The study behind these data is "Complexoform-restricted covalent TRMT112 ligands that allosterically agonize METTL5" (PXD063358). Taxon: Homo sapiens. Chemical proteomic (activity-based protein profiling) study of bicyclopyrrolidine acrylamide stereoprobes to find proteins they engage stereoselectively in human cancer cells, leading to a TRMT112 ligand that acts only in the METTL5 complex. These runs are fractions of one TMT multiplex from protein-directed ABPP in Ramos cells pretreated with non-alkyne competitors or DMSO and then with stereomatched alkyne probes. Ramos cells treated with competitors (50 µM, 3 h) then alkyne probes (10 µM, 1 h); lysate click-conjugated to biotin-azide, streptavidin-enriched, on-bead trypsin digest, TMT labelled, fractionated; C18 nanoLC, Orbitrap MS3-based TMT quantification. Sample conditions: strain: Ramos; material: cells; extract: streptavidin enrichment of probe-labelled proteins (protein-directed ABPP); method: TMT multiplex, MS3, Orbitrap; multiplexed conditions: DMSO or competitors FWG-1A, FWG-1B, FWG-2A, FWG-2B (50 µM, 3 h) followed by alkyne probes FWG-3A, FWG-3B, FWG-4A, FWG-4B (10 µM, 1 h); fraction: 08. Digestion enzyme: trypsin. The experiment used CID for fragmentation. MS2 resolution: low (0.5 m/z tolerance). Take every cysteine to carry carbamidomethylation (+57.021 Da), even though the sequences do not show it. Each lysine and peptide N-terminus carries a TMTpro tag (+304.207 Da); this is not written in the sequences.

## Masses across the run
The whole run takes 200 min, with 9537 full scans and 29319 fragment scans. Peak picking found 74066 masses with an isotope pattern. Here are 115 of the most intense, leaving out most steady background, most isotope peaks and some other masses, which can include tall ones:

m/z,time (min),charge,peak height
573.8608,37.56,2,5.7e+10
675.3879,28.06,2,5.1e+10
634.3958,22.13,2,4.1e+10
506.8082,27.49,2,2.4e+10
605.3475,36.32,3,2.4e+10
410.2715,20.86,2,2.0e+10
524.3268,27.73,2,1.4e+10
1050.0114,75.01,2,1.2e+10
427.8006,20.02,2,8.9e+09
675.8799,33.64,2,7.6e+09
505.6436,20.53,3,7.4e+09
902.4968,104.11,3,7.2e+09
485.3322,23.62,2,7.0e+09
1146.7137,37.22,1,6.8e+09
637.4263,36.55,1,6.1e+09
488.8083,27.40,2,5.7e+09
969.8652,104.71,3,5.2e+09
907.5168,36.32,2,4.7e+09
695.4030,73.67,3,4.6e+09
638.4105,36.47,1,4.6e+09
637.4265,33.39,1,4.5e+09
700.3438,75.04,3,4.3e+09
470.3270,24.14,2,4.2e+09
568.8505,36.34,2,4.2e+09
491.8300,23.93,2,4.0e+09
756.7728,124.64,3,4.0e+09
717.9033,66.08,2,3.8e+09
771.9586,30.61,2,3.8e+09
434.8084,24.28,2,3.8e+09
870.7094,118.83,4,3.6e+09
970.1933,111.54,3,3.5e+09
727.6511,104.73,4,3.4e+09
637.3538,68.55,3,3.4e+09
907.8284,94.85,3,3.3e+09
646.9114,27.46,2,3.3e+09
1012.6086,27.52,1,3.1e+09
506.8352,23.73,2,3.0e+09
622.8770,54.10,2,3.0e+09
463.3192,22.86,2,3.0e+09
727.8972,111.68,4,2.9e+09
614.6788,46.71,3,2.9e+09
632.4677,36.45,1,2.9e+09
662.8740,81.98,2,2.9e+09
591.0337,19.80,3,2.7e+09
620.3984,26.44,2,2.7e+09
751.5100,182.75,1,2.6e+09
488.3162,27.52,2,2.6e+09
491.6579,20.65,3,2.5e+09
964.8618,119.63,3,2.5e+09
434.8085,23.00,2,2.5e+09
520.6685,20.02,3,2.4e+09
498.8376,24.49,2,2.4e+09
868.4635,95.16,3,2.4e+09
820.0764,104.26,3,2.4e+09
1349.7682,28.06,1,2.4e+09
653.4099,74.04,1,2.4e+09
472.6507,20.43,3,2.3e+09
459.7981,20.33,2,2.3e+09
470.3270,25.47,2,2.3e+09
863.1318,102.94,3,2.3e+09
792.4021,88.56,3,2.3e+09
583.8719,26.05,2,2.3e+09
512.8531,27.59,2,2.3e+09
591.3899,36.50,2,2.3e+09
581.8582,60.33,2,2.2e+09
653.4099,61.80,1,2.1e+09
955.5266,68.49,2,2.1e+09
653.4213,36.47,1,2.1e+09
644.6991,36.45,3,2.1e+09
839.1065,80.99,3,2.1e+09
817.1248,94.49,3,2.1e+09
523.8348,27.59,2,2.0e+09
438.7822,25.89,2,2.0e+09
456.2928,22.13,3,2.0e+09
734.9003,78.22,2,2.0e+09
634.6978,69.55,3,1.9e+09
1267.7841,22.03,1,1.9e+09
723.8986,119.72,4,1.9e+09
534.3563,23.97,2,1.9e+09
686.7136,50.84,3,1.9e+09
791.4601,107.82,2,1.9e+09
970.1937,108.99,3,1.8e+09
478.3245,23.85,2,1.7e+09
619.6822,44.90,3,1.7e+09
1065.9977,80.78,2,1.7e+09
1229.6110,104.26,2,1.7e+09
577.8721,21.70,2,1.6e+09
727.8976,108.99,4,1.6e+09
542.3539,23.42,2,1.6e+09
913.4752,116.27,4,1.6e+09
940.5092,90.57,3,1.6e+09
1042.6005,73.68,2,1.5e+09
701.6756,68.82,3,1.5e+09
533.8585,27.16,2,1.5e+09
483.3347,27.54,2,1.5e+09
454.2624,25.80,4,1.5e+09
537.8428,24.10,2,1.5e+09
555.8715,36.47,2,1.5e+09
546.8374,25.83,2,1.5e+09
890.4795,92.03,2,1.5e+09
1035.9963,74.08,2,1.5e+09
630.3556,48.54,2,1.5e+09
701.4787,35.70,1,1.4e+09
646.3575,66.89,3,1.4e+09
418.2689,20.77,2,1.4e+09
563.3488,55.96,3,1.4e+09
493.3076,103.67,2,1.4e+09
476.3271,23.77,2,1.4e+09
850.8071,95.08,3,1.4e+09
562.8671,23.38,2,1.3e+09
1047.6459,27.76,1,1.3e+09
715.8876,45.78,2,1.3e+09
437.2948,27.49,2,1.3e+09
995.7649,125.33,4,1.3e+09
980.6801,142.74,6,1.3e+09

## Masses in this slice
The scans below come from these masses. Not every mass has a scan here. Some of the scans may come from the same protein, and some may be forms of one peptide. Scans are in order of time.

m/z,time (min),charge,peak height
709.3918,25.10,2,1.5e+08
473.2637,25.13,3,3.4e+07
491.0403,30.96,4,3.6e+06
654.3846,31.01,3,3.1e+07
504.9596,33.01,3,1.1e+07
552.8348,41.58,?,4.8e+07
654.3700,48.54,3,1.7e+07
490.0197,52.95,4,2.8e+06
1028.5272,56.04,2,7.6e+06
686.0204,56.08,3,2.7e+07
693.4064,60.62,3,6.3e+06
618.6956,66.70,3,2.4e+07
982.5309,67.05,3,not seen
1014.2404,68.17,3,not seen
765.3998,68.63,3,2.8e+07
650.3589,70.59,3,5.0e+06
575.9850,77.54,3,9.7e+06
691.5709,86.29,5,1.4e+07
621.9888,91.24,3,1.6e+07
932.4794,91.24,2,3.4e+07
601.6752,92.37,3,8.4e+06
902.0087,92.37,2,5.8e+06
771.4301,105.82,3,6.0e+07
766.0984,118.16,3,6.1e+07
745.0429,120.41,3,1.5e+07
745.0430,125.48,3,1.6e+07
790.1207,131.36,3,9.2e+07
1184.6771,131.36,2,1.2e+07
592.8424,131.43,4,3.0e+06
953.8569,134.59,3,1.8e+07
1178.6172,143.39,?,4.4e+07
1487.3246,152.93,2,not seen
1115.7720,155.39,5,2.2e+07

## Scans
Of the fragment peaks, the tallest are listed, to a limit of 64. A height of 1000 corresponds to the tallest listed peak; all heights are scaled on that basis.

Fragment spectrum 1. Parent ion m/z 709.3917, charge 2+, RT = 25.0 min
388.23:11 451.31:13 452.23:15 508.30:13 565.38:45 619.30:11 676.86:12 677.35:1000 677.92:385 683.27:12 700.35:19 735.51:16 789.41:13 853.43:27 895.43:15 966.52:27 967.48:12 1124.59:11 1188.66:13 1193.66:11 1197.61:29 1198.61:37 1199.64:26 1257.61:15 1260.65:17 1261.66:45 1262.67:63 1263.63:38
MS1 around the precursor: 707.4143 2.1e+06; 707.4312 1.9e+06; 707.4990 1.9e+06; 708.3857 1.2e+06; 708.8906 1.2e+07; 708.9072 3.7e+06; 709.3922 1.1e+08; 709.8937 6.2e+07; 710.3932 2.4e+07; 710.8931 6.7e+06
Candidates, best first:
1. M[Oxidation]ACGLGGK (0.90)
From: Importin-5 (IPO5, O00410)
Ions assigned:
565.38: y3
853.43: b5
966.52: y7
452.23: b1
508.30: y2
451.31: y1
683.27: b3

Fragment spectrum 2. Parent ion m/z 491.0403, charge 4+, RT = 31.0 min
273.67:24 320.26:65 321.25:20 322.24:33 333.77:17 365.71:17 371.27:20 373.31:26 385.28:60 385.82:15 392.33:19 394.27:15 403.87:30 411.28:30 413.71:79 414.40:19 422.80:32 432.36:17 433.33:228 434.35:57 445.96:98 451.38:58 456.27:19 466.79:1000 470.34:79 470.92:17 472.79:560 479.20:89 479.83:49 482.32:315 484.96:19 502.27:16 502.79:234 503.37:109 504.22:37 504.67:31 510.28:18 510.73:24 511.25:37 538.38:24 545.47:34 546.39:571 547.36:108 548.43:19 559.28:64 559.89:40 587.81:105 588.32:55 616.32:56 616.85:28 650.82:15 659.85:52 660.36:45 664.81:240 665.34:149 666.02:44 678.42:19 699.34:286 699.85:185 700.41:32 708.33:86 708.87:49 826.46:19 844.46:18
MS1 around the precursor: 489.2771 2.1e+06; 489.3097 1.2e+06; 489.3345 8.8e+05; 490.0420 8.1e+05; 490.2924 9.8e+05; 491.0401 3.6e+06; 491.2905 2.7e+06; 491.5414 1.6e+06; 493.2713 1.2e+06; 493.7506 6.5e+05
Candidates, best first:
1. QLPSGGLNGRPEK (0.99)
From: Geranylgeranyl transferase type-2 subunit beta (RABGGTB, P53611)
Ions assigned:
546.39: b2
472.79: y11+++
502.79: y6++
433.33: b1
547.36: b2 M+1
587.81: y8++
445.96: y5++
479.20: b7++
708.33: y11++
451.38: y1
422.80: b6++

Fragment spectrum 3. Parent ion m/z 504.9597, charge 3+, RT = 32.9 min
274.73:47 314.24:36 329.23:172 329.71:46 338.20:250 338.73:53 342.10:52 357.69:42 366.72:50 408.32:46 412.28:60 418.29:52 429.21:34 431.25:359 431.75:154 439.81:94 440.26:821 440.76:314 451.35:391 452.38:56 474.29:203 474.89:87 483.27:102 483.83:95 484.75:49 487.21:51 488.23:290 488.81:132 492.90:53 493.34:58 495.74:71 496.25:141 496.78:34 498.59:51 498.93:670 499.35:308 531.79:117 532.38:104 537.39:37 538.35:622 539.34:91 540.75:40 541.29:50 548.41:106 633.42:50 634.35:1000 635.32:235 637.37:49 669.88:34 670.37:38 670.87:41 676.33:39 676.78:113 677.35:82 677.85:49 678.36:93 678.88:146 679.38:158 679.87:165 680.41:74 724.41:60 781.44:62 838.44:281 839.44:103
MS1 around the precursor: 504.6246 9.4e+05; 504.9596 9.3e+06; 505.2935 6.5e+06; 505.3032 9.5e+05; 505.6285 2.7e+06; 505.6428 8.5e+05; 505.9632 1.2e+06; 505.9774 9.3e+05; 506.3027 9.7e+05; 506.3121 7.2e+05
Candidates, best first:
1. ITDFGHSK (0.98)
From: Serine/threonine-protein kinase Chk2 (CHEK2, O96017)
Ions assigned:
634.35: b3
440.26: y5++
498.93: precursor-H2O+++
538.35: y2
451.35: y1
488.23: b6++
838.44: b5
338.20: y3++
635.32: b3 M+1
531.79: b7++
548.41: y7++
839.44: b5 M+1
539.34: y2 M+1
781.44: b4
452.38: y1 M+1
418.29: b1
366.72: y4++

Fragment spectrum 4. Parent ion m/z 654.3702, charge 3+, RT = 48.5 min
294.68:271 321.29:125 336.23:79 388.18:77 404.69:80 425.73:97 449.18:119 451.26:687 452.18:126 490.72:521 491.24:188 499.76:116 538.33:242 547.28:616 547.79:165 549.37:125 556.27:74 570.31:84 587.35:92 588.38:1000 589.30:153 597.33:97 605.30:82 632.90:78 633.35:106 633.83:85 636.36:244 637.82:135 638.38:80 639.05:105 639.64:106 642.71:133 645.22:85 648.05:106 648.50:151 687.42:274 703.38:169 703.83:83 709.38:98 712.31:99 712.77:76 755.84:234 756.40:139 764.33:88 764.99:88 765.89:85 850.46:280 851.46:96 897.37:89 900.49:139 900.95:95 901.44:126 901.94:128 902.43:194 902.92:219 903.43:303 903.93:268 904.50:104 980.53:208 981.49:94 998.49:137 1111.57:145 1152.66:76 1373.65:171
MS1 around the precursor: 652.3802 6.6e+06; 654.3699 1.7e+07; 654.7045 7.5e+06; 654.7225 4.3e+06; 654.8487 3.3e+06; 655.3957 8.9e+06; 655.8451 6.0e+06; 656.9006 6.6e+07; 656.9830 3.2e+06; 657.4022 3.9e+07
Candidates, best first:
1. EYTQATIYVHK (0.99)
From: Ubiquitin carboxyl-terminal hydrolase 48 (USP48, Q86UV5)
Ions assigned:
588.38: y2
451.26: y1
547.28: b7-H2O++
490.72: b6-H2O++
850.46: y4
687.42: y3
294.68: y2++
1373.65: b9
589.30: y2 M+1
648.50: precursor-H2O+++
1111.57: b7
998.49: b6
637.82: b8++
452.18: y1 M+1
449.18: b5++
499.76: b6++
597.33: b2
425.73: y4++
851.46: y4 M+1
897.37: b5
764.33: y10++
570.31: y2-H2O
556.27: b7++

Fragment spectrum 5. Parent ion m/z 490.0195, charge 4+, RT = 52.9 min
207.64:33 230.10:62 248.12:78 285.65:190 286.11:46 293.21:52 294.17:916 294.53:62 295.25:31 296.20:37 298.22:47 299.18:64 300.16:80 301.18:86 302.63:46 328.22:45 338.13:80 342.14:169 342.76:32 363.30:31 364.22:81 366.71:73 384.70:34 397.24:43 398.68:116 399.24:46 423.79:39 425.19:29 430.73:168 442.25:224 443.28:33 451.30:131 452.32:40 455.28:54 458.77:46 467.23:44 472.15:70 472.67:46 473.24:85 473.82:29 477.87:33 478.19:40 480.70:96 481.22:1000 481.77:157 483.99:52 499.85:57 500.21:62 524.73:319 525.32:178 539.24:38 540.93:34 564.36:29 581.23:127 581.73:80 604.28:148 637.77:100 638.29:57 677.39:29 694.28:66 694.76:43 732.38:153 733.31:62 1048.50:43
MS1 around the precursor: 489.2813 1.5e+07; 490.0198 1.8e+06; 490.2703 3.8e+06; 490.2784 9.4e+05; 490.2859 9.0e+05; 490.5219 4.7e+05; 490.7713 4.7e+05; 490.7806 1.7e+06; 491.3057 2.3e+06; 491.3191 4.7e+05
Candidates, best first:
1. HQLILPAFEHEYR (0.99)
From: mRNA (2'-O-methyladenosine-N(6)-)-methyltransferase (PCIF1, Q9H4Z3)
Ions assigned:
294.17: y6+++
524.73: y8++
442.25: b1
285.65: b2++
342.14: b3++
604.28: y4
581.23: y9++
398.68: b4++
637.77: y10++
338.13: y2
467.23: y3
1048.50: y8
443.28: b1 M+1
677.39: b9++

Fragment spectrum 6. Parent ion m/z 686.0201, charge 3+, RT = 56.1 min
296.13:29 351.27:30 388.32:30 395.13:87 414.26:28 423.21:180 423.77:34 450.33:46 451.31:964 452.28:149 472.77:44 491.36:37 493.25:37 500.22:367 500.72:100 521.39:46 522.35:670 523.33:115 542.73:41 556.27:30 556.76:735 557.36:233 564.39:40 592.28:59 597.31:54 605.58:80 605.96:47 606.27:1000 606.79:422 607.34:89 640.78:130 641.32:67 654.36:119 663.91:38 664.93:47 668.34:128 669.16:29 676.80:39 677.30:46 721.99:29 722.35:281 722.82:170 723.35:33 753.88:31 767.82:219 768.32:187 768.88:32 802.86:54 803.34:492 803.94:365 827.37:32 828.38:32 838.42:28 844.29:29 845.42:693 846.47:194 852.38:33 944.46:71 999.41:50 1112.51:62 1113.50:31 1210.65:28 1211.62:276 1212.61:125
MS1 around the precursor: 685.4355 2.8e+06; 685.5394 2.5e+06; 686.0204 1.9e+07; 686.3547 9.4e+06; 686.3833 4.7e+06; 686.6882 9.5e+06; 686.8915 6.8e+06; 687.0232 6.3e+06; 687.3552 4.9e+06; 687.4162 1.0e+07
Candidates, best first:
1. STACQM[Oxidation]LVCYAK (0.99)
From: Importin-5 (IPO5, O00410)
Ions assigned:
606.27: b8++
451.31: y1
556.76: b7++
845.42: y4
522.35: y2
803.34: b11++
500.22: b6++
1211.62: b8
767.82: b10++
846.47: y4 M+1
423.21: y4++
452.28: y1 M+1
668.34: y3-NH3
1212.61: b8 M+1
523.33: y2 M+1
944.46: y5
1112.51: b7
999.41: b6
472.77: y5++
564.39: b3
493.25: b2
852.38: b5
1113.50: b7 M+1
669.16: y3-NH3 M+1

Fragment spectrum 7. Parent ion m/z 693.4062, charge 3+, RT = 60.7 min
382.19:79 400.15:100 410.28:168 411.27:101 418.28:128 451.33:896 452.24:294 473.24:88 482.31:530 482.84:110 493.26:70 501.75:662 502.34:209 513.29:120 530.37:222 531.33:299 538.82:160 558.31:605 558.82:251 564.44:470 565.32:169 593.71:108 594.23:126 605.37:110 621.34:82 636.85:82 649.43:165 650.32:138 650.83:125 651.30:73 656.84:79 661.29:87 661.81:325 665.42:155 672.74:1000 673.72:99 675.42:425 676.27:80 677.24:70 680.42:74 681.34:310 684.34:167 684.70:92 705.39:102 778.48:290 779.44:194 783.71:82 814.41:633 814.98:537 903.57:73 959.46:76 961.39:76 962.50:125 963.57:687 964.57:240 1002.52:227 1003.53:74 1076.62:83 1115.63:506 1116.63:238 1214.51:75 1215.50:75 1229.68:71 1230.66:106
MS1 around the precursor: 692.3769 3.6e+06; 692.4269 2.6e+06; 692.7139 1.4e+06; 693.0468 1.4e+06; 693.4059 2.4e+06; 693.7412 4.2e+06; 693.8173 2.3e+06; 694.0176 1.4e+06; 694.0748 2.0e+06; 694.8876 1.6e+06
Candidates, best first:
1. TNTPQGVLPSSQLK (0.99)
From: Cyclin-dependent kinase 13 (CDK13, Q14004)
Ions assigned:
451.33: y1
963.57: y6
501.75: b7++
814.41: b13++
558.31: b8++
482.31: y6++
1115.63: b8
564.44: y2
675.42: y3-NH3
681.34: y10++
452.24: y1 M+1
964.57: y6 M+1
1116.63: b8 M+1
1002.52: b7
779.44: y4
565.32: y2 M+1
538.82: y7++
650.83: b10++
1076.62: y7
621.34: b3
676.27: y3-NH3 M+1
1003.53: b7 M+1
903.57: b6

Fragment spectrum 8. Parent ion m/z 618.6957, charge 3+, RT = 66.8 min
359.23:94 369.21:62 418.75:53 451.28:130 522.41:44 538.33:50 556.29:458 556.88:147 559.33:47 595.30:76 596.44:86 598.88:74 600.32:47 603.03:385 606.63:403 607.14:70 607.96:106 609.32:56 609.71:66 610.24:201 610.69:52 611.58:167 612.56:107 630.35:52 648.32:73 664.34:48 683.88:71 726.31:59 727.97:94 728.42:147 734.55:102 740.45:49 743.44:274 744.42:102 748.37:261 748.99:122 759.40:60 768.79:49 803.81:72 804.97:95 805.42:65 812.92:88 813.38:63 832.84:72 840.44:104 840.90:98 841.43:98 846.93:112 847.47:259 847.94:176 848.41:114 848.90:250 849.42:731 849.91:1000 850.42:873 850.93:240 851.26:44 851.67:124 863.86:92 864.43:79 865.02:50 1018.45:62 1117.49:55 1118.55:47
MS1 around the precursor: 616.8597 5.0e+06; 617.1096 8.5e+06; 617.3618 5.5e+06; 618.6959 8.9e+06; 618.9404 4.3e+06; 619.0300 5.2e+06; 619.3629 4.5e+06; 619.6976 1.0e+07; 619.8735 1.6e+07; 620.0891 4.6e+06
Candidates, best first:
1. KVCDIAAELAR (0.99)
From: Importin-5 (IPO5, O00410)
Ions assigned:
556.29: b4++
743.44: y7
748.37: b8++
744.42: y7 M+1
840.90: b10++
804.97: b9++
359.23: y3
648.32: b6++
683.88: b7++
369.21: b1++
1018.45: y9
1117.49: y10
418.75: b2++
630.35: y6
1118.55: y10 M+1

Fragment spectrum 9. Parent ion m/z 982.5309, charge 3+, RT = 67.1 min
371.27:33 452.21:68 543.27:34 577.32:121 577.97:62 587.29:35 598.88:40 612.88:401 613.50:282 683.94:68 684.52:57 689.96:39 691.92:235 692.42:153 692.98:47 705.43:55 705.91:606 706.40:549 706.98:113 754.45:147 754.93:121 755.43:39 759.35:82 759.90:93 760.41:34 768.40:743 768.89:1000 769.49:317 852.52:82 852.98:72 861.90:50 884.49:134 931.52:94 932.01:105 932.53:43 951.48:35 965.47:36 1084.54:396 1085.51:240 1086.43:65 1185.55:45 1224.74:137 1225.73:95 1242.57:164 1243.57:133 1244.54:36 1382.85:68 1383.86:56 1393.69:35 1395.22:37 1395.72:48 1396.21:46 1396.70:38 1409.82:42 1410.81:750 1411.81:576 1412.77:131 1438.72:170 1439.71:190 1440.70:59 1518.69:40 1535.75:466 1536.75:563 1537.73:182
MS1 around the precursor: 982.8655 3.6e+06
Candidates, best first:
1. KISSEAWPPVGTPPSSESEPVR (0.90)
From: Hematopoietic lineage cell-specific protein (HCLS1, P14317)
Ions assigned:
1410.81: b7
768.40: y15++
705.91: b7++
1411.81: b7 M+1
1535.75: y15
612.88: b6++
1084.54: y10
1085.51: y10 M+1
1439.71: y14 M+1
1438.72: y14
1242.57: y12
754.45: b8++
1224.74: b6
1243.57: y12 M+1
577.32: b5++
932.01: b12++
1225.73: b6 M+1
759.35: y15-H2O++
852.52: b10++ or y16-H2O++
1382.85: a7
861.90: y16++
1185.55: y11
1518.69: y15-NH3
587.29: y5
1393.69: b7-NH3
371.27: y3

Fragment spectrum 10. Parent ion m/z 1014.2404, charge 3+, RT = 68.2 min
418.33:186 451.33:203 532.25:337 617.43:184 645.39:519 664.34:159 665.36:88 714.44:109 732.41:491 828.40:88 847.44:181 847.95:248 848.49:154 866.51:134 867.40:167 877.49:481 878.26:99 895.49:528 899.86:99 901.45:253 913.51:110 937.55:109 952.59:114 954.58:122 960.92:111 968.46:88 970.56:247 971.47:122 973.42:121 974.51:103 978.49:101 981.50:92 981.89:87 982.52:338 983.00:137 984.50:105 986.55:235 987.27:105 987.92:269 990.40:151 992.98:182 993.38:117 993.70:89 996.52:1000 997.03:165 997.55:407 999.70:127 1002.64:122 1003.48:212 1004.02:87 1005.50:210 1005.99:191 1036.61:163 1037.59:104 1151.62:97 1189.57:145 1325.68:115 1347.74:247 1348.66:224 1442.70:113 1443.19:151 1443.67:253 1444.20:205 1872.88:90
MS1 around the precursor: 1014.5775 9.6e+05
Candidates, best first:
1. SPSNGVGSLASKPVDVASDNVK (0.90)
From: Trimeric intracellular cation channel type B (TMEM38B, Q9NVV0)
Ions assigned:
732.41: y16+++
532.25: y2-H2O
847.95: b12++
1347.74: y10
1348.66: y10 M+1
1003.48: b15++
451.33: y1
1036.61: y7
664.34: y3
990.40: b8
1189.57: b19++
866.51: y5
973.42: b8-NH3
1325.68: y21++
937.55: y6
1037.59: y7 M+1
1151.62: y8
665.36: y3 M+1
828.40: b6-H2O

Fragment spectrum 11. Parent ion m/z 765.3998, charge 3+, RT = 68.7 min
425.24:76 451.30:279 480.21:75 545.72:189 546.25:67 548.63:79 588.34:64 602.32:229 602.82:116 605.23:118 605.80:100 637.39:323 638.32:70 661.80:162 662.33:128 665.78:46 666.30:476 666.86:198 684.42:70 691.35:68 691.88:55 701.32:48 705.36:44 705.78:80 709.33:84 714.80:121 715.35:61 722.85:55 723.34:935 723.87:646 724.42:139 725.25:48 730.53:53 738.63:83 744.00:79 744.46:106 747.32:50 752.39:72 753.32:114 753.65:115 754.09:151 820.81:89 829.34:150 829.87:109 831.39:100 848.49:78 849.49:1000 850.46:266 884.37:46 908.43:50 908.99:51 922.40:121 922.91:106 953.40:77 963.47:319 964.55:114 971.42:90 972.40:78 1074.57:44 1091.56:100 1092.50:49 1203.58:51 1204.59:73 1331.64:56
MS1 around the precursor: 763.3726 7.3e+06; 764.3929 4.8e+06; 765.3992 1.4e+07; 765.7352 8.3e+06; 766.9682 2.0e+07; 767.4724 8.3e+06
Candidates, best first:
1. EHIM[Oxidation]QMLQNPDWK (0.90)
2. EHIMQM[Oxidation]LQNPDWK (0.10)
From: Importin-5 (IPO5, O00410)
Ions assigned under the best match:
849.49: y4
723.34: b9++
666.30: b8++
637.39: y2
963.47: y5
451.30: y1
850.46: y4 M+1
602.32: b7++
545.72: b6++
829.34: b11++
714.80: b9-NH3++ or b9-H2O++
964.55: y5 M+1
831.39: b4
1091.56: y6
425.24: y4++
480.21: b5++
1204.59: y7
752.39: y3
638.32: y2 M+1
684.42: b3
1331.64: b8
1203.58: b7
1092.50: y6 M+1
1074.57: y6-NH3

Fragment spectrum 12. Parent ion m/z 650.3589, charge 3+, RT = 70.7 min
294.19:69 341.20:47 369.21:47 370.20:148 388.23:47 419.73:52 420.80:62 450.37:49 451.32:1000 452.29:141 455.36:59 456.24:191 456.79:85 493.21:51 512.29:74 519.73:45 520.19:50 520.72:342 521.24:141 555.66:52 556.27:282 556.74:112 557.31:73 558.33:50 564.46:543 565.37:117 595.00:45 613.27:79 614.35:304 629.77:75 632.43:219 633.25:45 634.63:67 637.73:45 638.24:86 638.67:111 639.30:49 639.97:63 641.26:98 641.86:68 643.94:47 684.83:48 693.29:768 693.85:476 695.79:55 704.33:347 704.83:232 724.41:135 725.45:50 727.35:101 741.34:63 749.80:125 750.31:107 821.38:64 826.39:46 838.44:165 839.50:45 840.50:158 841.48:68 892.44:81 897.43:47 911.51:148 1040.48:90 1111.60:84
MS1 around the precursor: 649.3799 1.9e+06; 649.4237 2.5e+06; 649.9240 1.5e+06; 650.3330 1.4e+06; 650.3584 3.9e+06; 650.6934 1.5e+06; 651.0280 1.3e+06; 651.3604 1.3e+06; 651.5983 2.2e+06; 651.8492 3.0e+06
Candidates, best first:
1. SYTALAEANCLK (0.99)
From: GTPase IMAP family member 2 (GIMAP2, Q9UG22)
Ions assigned:
451.32: y1
693.29: b10++
564.46: y2
520.72: b7++
556.27: b8++
456.24: b6++
838.44: y4
840.50: b5
911.51: b6
452.29: y1 M+1
724.41: y3
749.80: b11++
565.37: y2 M+1
727.35: b4
1040.48: b7
638.24: b3-H2O or y9-H2O++
1111.60: b8
892.44: y5-NH3
613.27: b9++
841.48: b5 M+1
455.36: y5++
419.73: y4++
725.45: y3 M+1
519.73: y6++
839.50: y4 M+1

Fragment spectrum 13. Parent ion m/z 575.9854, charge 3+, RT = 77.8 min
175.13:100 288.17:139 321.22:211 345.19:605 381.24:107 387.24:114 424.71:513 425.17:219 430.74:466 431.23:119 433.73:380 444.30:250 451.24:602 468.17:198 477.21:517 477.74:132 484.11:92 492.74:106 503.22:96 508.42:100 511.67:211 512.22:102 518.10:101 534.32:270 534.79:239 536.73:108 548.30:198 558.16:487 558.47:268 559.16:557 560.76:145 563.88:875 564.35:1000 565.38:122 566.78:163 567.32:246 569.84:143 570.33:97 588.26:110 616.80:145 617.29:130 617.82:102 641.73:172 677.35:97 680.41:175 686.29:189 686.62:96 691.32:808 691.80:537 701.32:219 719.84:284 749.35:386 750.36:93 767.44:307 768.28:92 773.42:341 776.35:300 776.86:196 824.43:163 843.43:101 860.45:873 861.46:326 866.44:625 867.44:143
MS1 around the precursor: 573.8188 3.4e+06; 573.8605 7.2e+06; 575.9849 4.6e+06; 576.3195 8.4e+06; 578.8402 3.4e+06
Candidates, best first:
1. LFDSVSSQNVGLR (0.99)
From: Importin-5 (IPO5, O00410)
Ions assigned:
860.45: y8
691.32: b10++
866.44: b5
345.19: y3
477.21: b6++
430.74: y8++
773.42: y7
861.46: y8 M+1
767.44: b4
776.35: b12++
719.84: b11++
558.47: y5
444.30: y4
686.29: y6
680.41: b3
641.73: b9++
867.44: b5 M+1
288.17: y2
387.24: y7++
843.43: y8-NH3
175.13: y1
768.28: b4 M+1

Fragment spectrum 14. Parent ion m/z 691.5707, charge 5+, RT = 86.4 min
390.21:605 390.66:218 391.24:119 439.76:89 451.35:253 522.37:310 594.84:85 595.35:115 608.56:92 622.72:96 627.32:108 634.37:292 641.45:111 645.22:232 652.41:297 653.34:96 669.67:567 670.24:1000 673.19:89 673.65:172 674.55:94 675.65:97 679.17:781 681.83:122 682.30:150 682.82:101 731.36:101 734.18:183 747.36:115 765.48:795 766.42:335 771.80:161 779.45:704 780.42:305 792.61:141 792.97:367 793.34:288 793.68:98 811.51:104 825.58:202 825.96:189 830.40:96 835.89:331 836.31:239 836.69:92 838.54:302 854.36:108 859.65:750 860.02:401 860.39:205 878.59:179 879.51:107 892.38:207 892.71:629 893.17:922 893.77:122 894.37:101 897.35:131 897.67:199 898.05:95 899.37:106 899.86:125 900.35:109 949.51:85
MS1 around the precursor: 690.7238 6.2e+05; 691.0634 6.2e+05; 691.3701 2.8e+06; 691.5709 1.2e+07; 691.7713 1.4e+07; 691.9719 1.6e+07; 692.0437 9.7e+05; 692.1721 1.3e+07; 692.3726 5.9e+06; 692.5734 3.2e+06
Candidates, best first:
1. IFSIIAEGEM[Oxidation]HEAIKHEDPCAK (0.98)
From: Importin-5 (IPO5, O00410)
Ions assigned:
765.48: b4
859.65: y17+++
779.45: y4
892.71: b18+++
390.21: a1 or y4++
792.97: y15+++
766.42: b4 M+1
835.89: y16+++
522.37: y2
780.42: y4 M+1
652.41: b3
634.37: b3-H2O
451.35: y1
878.59: b5
682.30: y3
879.51: b5 M+1
653.34: b3 M+1
949.51: b6

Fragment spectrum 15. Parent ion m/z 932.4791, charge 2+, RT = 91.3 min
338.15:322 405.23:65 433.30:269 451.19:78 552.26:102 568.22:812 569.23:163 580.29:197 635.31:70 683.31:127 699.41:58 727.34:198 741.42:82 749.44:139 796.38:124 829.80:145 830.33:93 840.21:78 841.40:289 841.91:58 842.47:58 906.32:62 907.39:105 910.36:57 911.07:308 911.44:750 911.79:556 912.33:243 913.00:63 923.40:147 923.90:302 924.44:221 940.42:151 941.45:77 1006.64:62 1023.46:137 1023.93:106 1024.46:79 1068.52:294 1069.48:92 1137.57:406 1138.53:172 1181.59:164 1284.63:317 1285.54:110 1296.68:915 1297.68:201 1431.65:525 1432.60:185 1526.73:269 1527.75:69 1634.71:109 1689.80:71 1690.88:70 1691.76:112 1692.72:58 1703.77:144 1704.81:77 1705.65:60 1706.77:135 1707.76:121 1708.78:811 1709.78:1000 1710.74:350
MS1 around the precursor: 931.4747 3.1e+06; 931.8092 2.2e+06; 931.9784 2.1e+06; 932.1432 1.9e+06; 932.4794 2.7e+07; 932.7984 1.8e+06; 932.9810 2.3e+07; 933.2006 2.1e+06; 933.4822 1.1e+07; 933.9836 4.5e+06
Candidates, best first:
1. QFFNVQLDTEYR (0.99)
From: StAR-related lipid transfer protein 7, mitochondrial (STARD7, Q9NQZ5)
Ions assigned:
1296.68: b8
568.22: y4
1431.65: y11
1137.57: y9
338.15: y2
1284.63: y10
923.90: precursor-H2O++
1068.52: b6
841.40: b4
433.30: b1
1526.73: b10
924.44: y7
1297.68: b8 M+1
727.34: b3
580.29: b2
1432.60: y11 M+1
1138.53: y9 M+1
1181.59: b7
569.23: y4 M+1
940.42: b5
1023.46: y8
683.31: y5
796.38: y6
1285.54: y10 M+1
907.39: y7-NH3
552.26: a2
1069.48: b6 M+1
941.45: b5 M+1
1689.80: b11
1690.88: b11 M+1
1527.75: b10 M+1
405.23: a1
906.32: y7-H2O
699.41: a3

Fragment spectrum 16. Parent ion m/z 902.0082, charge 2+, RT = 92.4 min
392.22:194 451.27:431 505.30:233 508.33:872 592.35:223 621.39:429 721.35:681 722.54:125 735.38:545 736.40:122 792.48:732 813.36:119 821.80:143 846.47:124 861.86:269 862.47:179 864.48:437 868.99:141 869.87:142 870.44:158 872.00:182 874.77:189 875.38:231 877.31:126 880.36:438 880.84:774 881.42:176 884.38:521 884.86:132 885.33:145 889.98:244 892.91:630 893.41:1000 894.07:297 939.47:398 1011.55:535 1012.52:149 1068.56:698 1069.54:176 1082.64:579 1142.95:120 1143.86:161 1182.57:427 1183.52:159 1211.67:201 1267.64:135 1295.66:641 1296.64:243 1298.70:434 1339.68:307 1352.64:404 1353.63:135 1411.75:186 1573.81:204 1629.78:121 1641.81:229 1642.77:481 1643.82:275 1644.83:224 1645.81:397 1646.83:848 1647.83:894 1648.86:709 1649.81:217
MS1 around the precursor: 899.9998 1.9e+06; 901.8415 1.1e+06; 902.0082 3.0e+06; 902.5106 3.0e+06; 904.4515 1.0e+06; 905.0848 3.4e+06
Candidates, best first:
1. SLSEAFENLGK (0.99)
From: Holliday junction recognition protein (HJURP, Q8NCD3)
Ions assigned:
508.33: y2
792.48: b5
1068.56: b7
721.35: b4
1295.66: b9
892.91: precursor-H2O++
1082.64: y7
735.38: y4
1011.55: y6
864.48: y5
1298.70: y9
451.27: y1
621.39: y3
1182.57: b8
1352.64: b10
939.47: b6
1296.64: b9 M+1
505.30: b2
592.35: b3
1211.67: y8
392.22: b1
1411.75: y10
1069.54: b7 M+1
1183.52: b8 M+1
1012.52: y6 M+1
1267.64: a9
1353.63: b10 M+1
722.54: b4 M+1
846.47: y5-H2O
736.40: y4 M+1

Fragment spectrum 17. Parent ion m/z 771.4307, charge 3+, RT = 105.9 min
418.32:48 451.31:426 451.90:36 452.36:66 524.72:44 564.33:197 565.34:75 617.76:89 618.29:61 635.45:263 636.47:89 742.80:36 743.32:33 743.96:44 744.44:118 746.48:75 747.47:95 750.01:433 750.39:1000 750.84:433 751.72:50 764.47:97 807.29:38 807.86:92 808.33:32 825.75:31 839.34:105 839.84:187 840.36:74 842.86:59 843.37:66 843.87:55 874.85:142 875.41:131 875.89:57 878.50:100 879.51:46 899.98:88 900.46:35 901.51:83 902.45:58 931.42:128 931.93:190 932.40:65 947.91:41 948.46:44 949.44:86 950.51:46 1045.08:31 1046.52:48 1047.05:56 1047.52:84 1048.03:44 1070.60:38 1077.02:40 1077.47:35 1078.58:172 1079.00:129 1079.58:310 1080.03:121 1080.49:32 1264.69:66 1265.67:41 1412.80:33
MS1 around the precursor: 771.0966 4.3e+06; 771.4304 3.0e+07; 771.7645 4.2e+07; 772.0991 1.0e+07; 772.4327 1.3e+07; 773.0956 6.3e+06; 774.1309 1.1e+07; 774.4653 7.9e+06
Compared with scan 14, the neutral mass is about 1141.55 Da lighter. Recurring here: scan 14's b5, b6 and y1.
Candidates, best first:
1. IFSIIAEGEM[Oxidation]HEAIK (0.99)
From: Importin-5 (IPO5, O00410)
Ions assigned:
451.31: y1
635.45: y3
564.33: y2
931.93: b14++
839.84: b12++
1078.58: b7
875.41: b13++
878.50: b5
764.47: y4
747.47: b4-H2O or y4-NH3
617.76: y8++
636.47: y3 M+1
949.44: b6
901.51: y5
746.48: y4-H2O
1264.69: b9
902.45: y5 M+1
418.32: b1
950.51: b6 M+1
879.51: b5 M+1
524.72: y6++
947.91: y14++
1265.67: b9 M+1

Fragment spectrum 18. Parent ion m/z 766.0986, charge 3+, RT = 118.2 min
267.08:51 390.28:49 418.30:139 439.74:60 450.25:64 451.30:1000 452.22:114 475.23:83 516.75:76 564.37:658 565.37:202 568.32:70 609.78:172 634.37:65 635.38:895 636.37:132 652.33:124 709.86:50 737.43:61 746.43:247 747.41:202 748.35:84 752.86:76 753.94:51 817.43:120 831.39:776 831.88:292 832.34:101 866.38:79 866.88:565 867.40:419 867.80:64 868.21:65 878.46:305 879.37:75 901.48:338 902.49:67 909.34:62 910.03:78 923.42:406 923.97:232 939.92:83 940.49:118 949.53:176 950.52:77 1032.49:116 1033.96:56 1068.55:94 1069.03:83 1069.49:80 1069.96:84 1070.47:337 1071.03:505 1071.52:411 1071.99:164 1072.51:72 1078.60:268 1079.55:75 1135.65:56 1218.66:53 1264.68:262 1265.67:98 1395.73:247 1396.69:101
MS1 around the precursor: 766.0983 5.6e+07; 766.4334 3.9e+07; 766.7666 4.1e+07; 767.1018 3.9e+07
Relative to scan 17, the neutral mass is about 16.00 Da lighter. The peaks in common include scan 17's b5, b6, b7, b9, y1, y2, y3 and y5. Shifted by that mass, divided by the ion's charge: scan 17's b12++ to 831.39, b13++ to 867.40, y6++ to 516.75, y8++ to 609.78.
Candidates, best first:
1. IFSIIAEGEMHEAIK (0.99)
From: Importin-5 (IPO5, O00410)
Ions assigned:
451.30: y1
635.38: y3
831.39: b12++
564.37: y2
867.40: b13++
923.42: b14++
901.48: y5
878.46: b5
1078.60: b7
1264.68: b9
746.43: y4-H2O
1395.73: b10
949.53: b6
609.78: y8++
418.30: b1
636.37: y3 M+1
652.33: b3
940.49: y14++
1032.49: y6
452.22: y1 M+1
1396.69: b10 M+1
1265.67: b9 M+1
475.23: b6++
866.38: y13++
950.52: b6 M+1
516.75: y6++
1079.55: b7 M+1
879.37: b5 M+1
568.32: b8++
902.49: y5 M+1
634.37: b3-H2O
737.43: a4
439.74: b5++
1135.65: b8
1218.66: y8
709.86: y10++
390.28: a1

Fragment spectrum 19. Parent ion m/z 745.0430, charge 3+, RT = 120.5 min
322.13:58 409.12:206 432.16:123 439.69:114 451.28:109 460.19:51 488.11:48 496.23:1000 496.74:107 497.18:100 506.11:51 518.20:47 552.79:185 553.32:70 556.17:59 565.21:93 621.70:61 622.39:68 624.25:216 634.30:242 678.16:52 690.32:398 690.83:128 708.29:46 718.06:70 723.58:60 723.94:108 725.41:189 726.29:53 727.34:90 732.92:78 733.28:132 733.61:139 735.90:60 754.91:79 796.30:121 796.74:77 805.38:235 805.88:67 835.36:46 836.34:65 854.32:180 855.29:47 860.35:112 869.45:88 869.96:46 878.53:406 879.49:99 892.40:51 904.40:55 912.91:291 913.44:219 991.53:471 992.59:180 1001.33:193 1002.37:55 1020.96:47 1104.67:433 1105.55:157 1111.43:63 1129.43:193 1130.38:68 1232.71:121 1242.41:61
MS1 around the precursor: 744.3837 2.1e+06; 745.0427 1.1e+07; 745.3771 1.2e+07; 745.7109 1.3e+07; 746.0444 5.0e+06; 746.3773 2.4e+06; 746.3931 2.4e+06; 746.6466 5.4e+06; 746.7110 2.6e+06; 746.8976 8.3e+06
Candidates, best first:
1. SELLMIIQM[Oxidation]ETQSSM[Oxidation]R (0.99)
From: Importin-5 (IPO5, O00410)
Ions assigned:
496.23: y4
991.53: b6
1104.67: b7
878.53: b5
690.32: b9++
634.30: b3
805.38: b11++
624.25: y5
409.12: y3
1129.43: y9
1001.33: y8
725.41: y6
552.79: b7++
854.32: y7
992.59: b6 M+1
1105.55: b7 M+1
1232.71: b8
439.69: b5++
879.49: b5 M+1
565.21: y9++
869.45: b12++
754.91: b10++
1130.38: y9 M+1
836.34: y7-H2O
1111.43: y9-H2O
621.70: y10++
1242.41: y10
556.17: y9-H2O++
322.13: y2
1002.37: y8 M+1
726.29: y6 M+1
1020.96: b15-H2O++
855.29: y7 M+1
708.29: y6-NH3

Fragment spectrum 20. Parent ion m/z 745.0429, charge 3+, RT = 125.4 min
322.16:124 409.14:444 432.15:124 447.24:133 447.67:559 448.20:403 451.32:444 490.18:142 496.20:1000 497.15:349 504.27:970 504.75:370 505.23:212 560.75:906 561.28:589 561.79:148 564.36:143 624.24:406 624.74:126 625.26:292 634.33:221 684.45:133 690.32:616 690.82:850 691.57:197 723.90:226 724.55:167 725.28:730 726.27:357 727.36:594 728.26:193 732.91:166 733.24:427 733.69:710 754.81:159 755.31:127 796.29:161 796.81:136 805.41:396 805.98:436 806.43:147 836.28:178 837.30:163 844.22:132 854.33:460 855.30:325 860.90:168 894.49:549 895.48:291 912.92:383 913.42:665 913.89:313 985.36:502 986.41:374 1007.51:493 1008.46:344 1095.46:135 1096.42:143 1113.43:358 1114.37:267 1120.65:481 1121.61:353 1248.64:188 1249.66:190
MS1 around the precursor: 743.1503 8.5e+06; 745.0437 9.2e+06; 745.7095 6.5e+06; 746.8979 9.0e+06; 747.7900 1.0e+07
Same precursor as scan 19, but 5 min later. A modification may sit on another residue here, which would move the fragments between the two sites. Shared peaks include that scan's b10++, b11++, y2, y3, y4, y5, y6 and y7.
Candidates, best first:
1. SELLM[Oxidation]IIQMETQSSM[Oxidation]R (0.99)
From: Importin-5 (IPO5, O00410)
Ions assigned:
496.20: y4
690.82: b9++
725.28: y6
913.42: b13++
894.49: b5
985.36: y8
1007.51: b6
1120.65: b7
854.33: y7
409.14: y3
624.24: y5
805.41: b11++
986.41: y8 M+1
1113.43: y9
726.27: y6 M+1
1121.61: b7 M+1
497.15: y4 M+1
1008.46: b6 M+1
855.30: y7 M+1
895.48: b5 M+1
1114.37: y9 M+1
634.33: b3
1248.64: b8
836.28: y7-H2O
754.81: b10++
1096.42: y9-NH3
1095.46: y9-H2O
624.74: b8++
322.16: y2

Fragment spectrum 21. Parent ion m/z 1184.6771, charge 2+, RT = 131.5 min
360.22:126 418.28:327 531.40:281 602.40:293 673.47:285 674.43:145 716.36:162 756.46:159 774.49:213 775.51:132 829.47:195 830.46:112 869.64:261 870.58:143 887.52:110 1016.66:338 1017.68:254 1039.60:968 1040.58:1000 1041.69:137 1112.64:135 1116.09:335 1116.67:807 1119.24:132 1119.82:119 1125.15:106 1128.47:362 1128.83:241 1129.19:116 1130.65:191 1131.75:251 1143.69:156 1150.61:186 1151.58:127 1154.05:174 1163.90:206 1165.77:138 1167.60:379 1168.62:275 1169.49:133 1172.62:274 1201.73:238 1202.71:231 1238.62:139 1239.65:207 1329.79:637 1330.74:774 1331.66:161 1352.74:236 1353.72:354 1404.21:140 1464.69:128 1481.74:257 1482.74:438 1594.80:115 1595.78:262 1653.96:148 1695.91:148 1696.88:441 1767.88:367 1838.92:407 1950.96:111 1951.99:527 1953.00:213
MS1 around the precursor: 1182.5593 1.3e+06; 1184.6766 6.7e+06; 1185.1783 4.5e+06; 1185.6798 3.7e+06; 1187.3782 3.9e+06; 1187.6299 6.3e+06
Candidates, best first:
1. IIAATIENAQPILQIDNAR (0.99)
From: Keratin, type I cytoskeletal 16 (KRT16, P08779) (or a close relative), a common contaminant
Ions assigned:
1039.60: y9
1329.79: b10
1167.60: y10
1016.66: b7
418.28: b1
602.40: b3
673.47: b4
531.40: b2
1168.62: y10 M+1
869.64: b6-H2O
1481.74: y13
1017.68: b7 M+1
1201.73: b9
1352.74: y12
774.49: b5
829.47: y7
1130.65: b8
1150.61: y10-NH3
716.36: y6
756.46: b5-H2O
1695.91: y15
674.43: b4 M+1
870.58: b6-H2O M+1
1238.62: y11
1112.64: b8-H2O
775.51: b5 M+1
1464.69: y13-NH3
1151.58: y10-NH3 M+1
360.22: y3
1594.80: y14
830.46: y7 M+1
1950.96: y18
887.52: b6

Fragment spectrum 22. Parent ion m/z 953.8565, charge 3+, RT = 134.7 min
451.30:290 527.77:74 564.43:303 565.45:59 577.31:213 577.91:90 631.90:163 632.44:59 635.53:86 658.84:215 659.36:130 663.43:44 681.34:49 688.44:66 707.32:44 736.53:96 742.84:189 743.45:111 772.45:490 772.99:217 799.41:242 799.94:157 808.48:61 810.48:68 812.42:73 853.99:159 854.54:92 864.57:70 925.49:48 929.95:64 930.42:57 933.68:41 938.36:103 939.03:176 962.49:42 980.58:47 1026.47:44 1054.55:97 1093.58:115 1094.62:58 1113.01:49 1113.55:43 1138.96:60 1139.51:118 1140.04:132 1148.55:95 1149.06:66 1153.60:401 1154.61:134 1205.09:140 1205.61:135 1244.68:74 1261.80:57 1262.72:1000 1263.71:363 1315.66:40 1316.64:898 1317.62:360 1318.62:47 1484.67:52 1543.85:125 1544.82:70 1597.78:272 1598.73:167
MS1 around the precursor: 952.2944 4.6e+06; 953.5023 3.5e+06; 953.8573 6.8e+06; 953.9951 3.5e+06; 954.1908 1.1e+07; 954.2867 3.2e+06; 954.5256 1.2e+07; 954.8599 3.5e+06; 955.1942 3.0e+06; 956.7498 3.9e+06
Candidates, best first:
1. LSSAFDEVYPALPSDVQTAIK (0.99)
From: Importin-5 (IPO5, O00410)
Ions assigned:
1262.72: y9
1316.64: b9
772.45: y12++
1153.60: b8
1263.71: y9 M+1
1317.62: b9 M+1
564.43: y2
451.30: y1
1597.78: b12
799.41: b12++
658.84: b9++
577.31: b8++
742.84: b11++
1598.73: b12 M+1
631.90: y9++
853.99: y13++
1205.09: b20++
1154.61: b8 M+1
1543.85: y12
1139.51: b19-H2O++
1054.55: b7
736.53: y4
1148.55: b19++ or y8-NH3
635.53: y3
1244.68: y9-H2O
864.57: y5
1544.82: y12 M+1
810.48: b5
688.44: y10++
565.45: y2 M+1
1484.67: b11
1113.01: b18++
925.49: b6
707.32: b10++
663.43: b4

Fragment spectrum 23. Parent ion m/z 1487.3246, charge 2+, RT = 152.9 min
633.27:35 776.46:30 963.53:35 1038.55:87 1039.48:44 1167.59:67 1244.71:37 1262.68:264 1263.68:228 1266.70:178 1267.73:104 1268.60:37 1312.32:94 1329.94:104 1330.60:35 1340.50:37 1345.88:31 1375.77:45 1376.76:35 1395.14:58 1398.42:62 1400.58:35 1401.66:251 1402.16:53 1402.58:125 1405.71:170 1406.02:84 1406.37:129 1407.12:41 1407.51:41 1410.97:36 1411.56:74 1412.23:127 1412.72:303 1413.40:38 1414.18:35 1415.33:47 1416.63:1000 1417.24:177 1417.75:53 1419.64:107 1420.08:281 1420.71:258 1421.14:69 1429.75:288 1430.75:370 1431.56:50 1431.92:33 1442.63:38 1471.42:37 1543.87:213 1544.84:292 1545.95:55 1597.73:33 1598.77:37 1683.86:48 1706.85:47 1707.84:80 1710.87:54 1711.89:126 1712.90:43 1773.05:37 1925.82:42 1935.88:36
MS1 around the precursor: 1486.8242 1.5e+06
Candidates, best first:
1. LLSSAFDEVYPALPSDVQTAIK with an M+1 precursor (0.90)
From: Importin-5 (IPO5, O00410)
Ions assigned:
1412.72: b10-NH3
1429.75: b10
1262.68: y9
1401.66: a10
1263.68: y9 M+1
1543.87: y12
1266.70: b9
1267.73: b9 M+1
1038.55: b7
1167.59: b8
1710.87: b13
1706.85: y13
1375.77: y10
1039.48: b7 M+1
1598.77: b12 M+1
1244.71: y9-H2O
1376.76: y10 M+1
963.53: y6
1597.73: b12
776.46: b5

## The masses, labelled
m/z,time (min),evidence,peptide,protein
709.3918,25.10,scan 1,M[Oxidation]ACGLGGK,IPO5
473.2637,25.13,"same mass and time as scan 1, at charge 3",M[Oxidation]ACGLGGK,IPO5
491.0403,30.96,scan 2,QLPSGGLNGRPEK,RABGGTB
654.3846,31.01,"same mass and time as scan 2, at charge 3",QLPSGGLNGRPEK,RABGGTB
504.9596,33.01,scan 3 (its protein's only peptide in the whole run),ITDFGHSK,CHEK2 (rests on one peptide)
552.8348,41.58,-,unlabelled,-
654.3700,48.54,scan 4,EYTQATIYVHK,USP48
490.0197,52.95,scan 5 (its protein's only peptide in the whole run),HQLILPAFEHEYR,PCIF1 (rests on one peptide)
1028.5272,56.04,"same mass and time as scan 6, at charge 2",STACQM[Oxidation]LVCYAK,IPO5
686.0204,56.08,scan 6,STACQM[Oxidation]LVCYAK,IPO5
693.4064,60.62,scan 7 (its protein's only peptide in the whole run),TNTPQGVLPSSQLK,CDK13 (rests on one peptide)
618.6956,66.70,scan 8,KVCDIAAELAR,IPO5
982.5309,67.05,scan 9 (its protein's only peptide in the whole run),KISSEAWPPVGTPPSSESEPVR,HCLS1 (rests on one peptide)
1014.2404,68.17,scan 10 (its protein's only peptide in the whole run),SPSNGVGSLASKPVDVASDNVK,TMEM38B (rests on one peptide)
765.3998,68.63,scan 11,EHIM[Oxidation]QMLQNPDWK (site uncertain),IPO5
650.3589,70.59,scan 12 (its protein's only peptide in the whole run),SYTALAEANCLK,GIMAP2 (rests on one peptide)
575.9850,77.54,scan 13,LFDSVSSQNVGLR,IPO5
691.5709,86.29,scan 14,IFSIIAEGEM[Oxidation]HEAIKHEDPCAK,IPO5
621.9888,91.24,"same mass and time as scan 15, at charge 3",QFFNVQLDTEYR,STARD7
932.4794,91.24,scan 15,QFFNVQLDTEYR,STARD7
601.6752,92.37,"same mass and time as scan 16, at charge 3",SLSEAFENLGK,HJURP
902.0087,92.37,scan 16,SLSEAFENLGK,HJURP
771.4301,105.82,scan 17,IFSIIAEGEM[Oxidation]HEAIK,IPO5
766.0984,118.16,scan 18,IFSIIAEGEMHEAIK,IPO5
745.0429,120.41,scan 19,SELLMIIQM[Oxidation]ETQSSM[Oxidation]R,IPO5
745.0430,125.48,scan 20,SELLM[Oxidation]IIQMETQSSM[Oxidation]R,IPO5
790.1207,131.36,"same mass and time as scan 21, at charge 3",IIAATIENAQPILQIDNAR,"KRT16 (or a close relative), a contaminant"
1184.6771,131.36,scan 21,IIAATIENAQPILQIDNAR,"KRT16 (or a close relative), a contaminant"
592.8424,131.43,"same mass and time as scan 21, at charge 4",IIAATIENAQPILQIDNAR,"KRT16 (or a close relative), a contaminant"
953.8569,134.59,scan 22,LSSAFDEVYPALPSDVQTAIK,IPO5
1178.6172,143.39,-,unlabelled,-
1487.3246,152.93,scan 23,LLSSAFDEVYPALPSDVQTAIK with an M+1 precursor,IPO5
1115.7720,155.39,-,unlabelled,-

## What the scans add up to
- Scans 1, 6, 8, 11, 13, 14, 17, 18, 19, 20, 22 and 23: 10 peptides of Importin-5 (IPO5, O00410). These scans cover residues 69-106, 108-118, 136-148, 346-353, 361-373, 679-690 and 1038-1059 of its 1097 residues.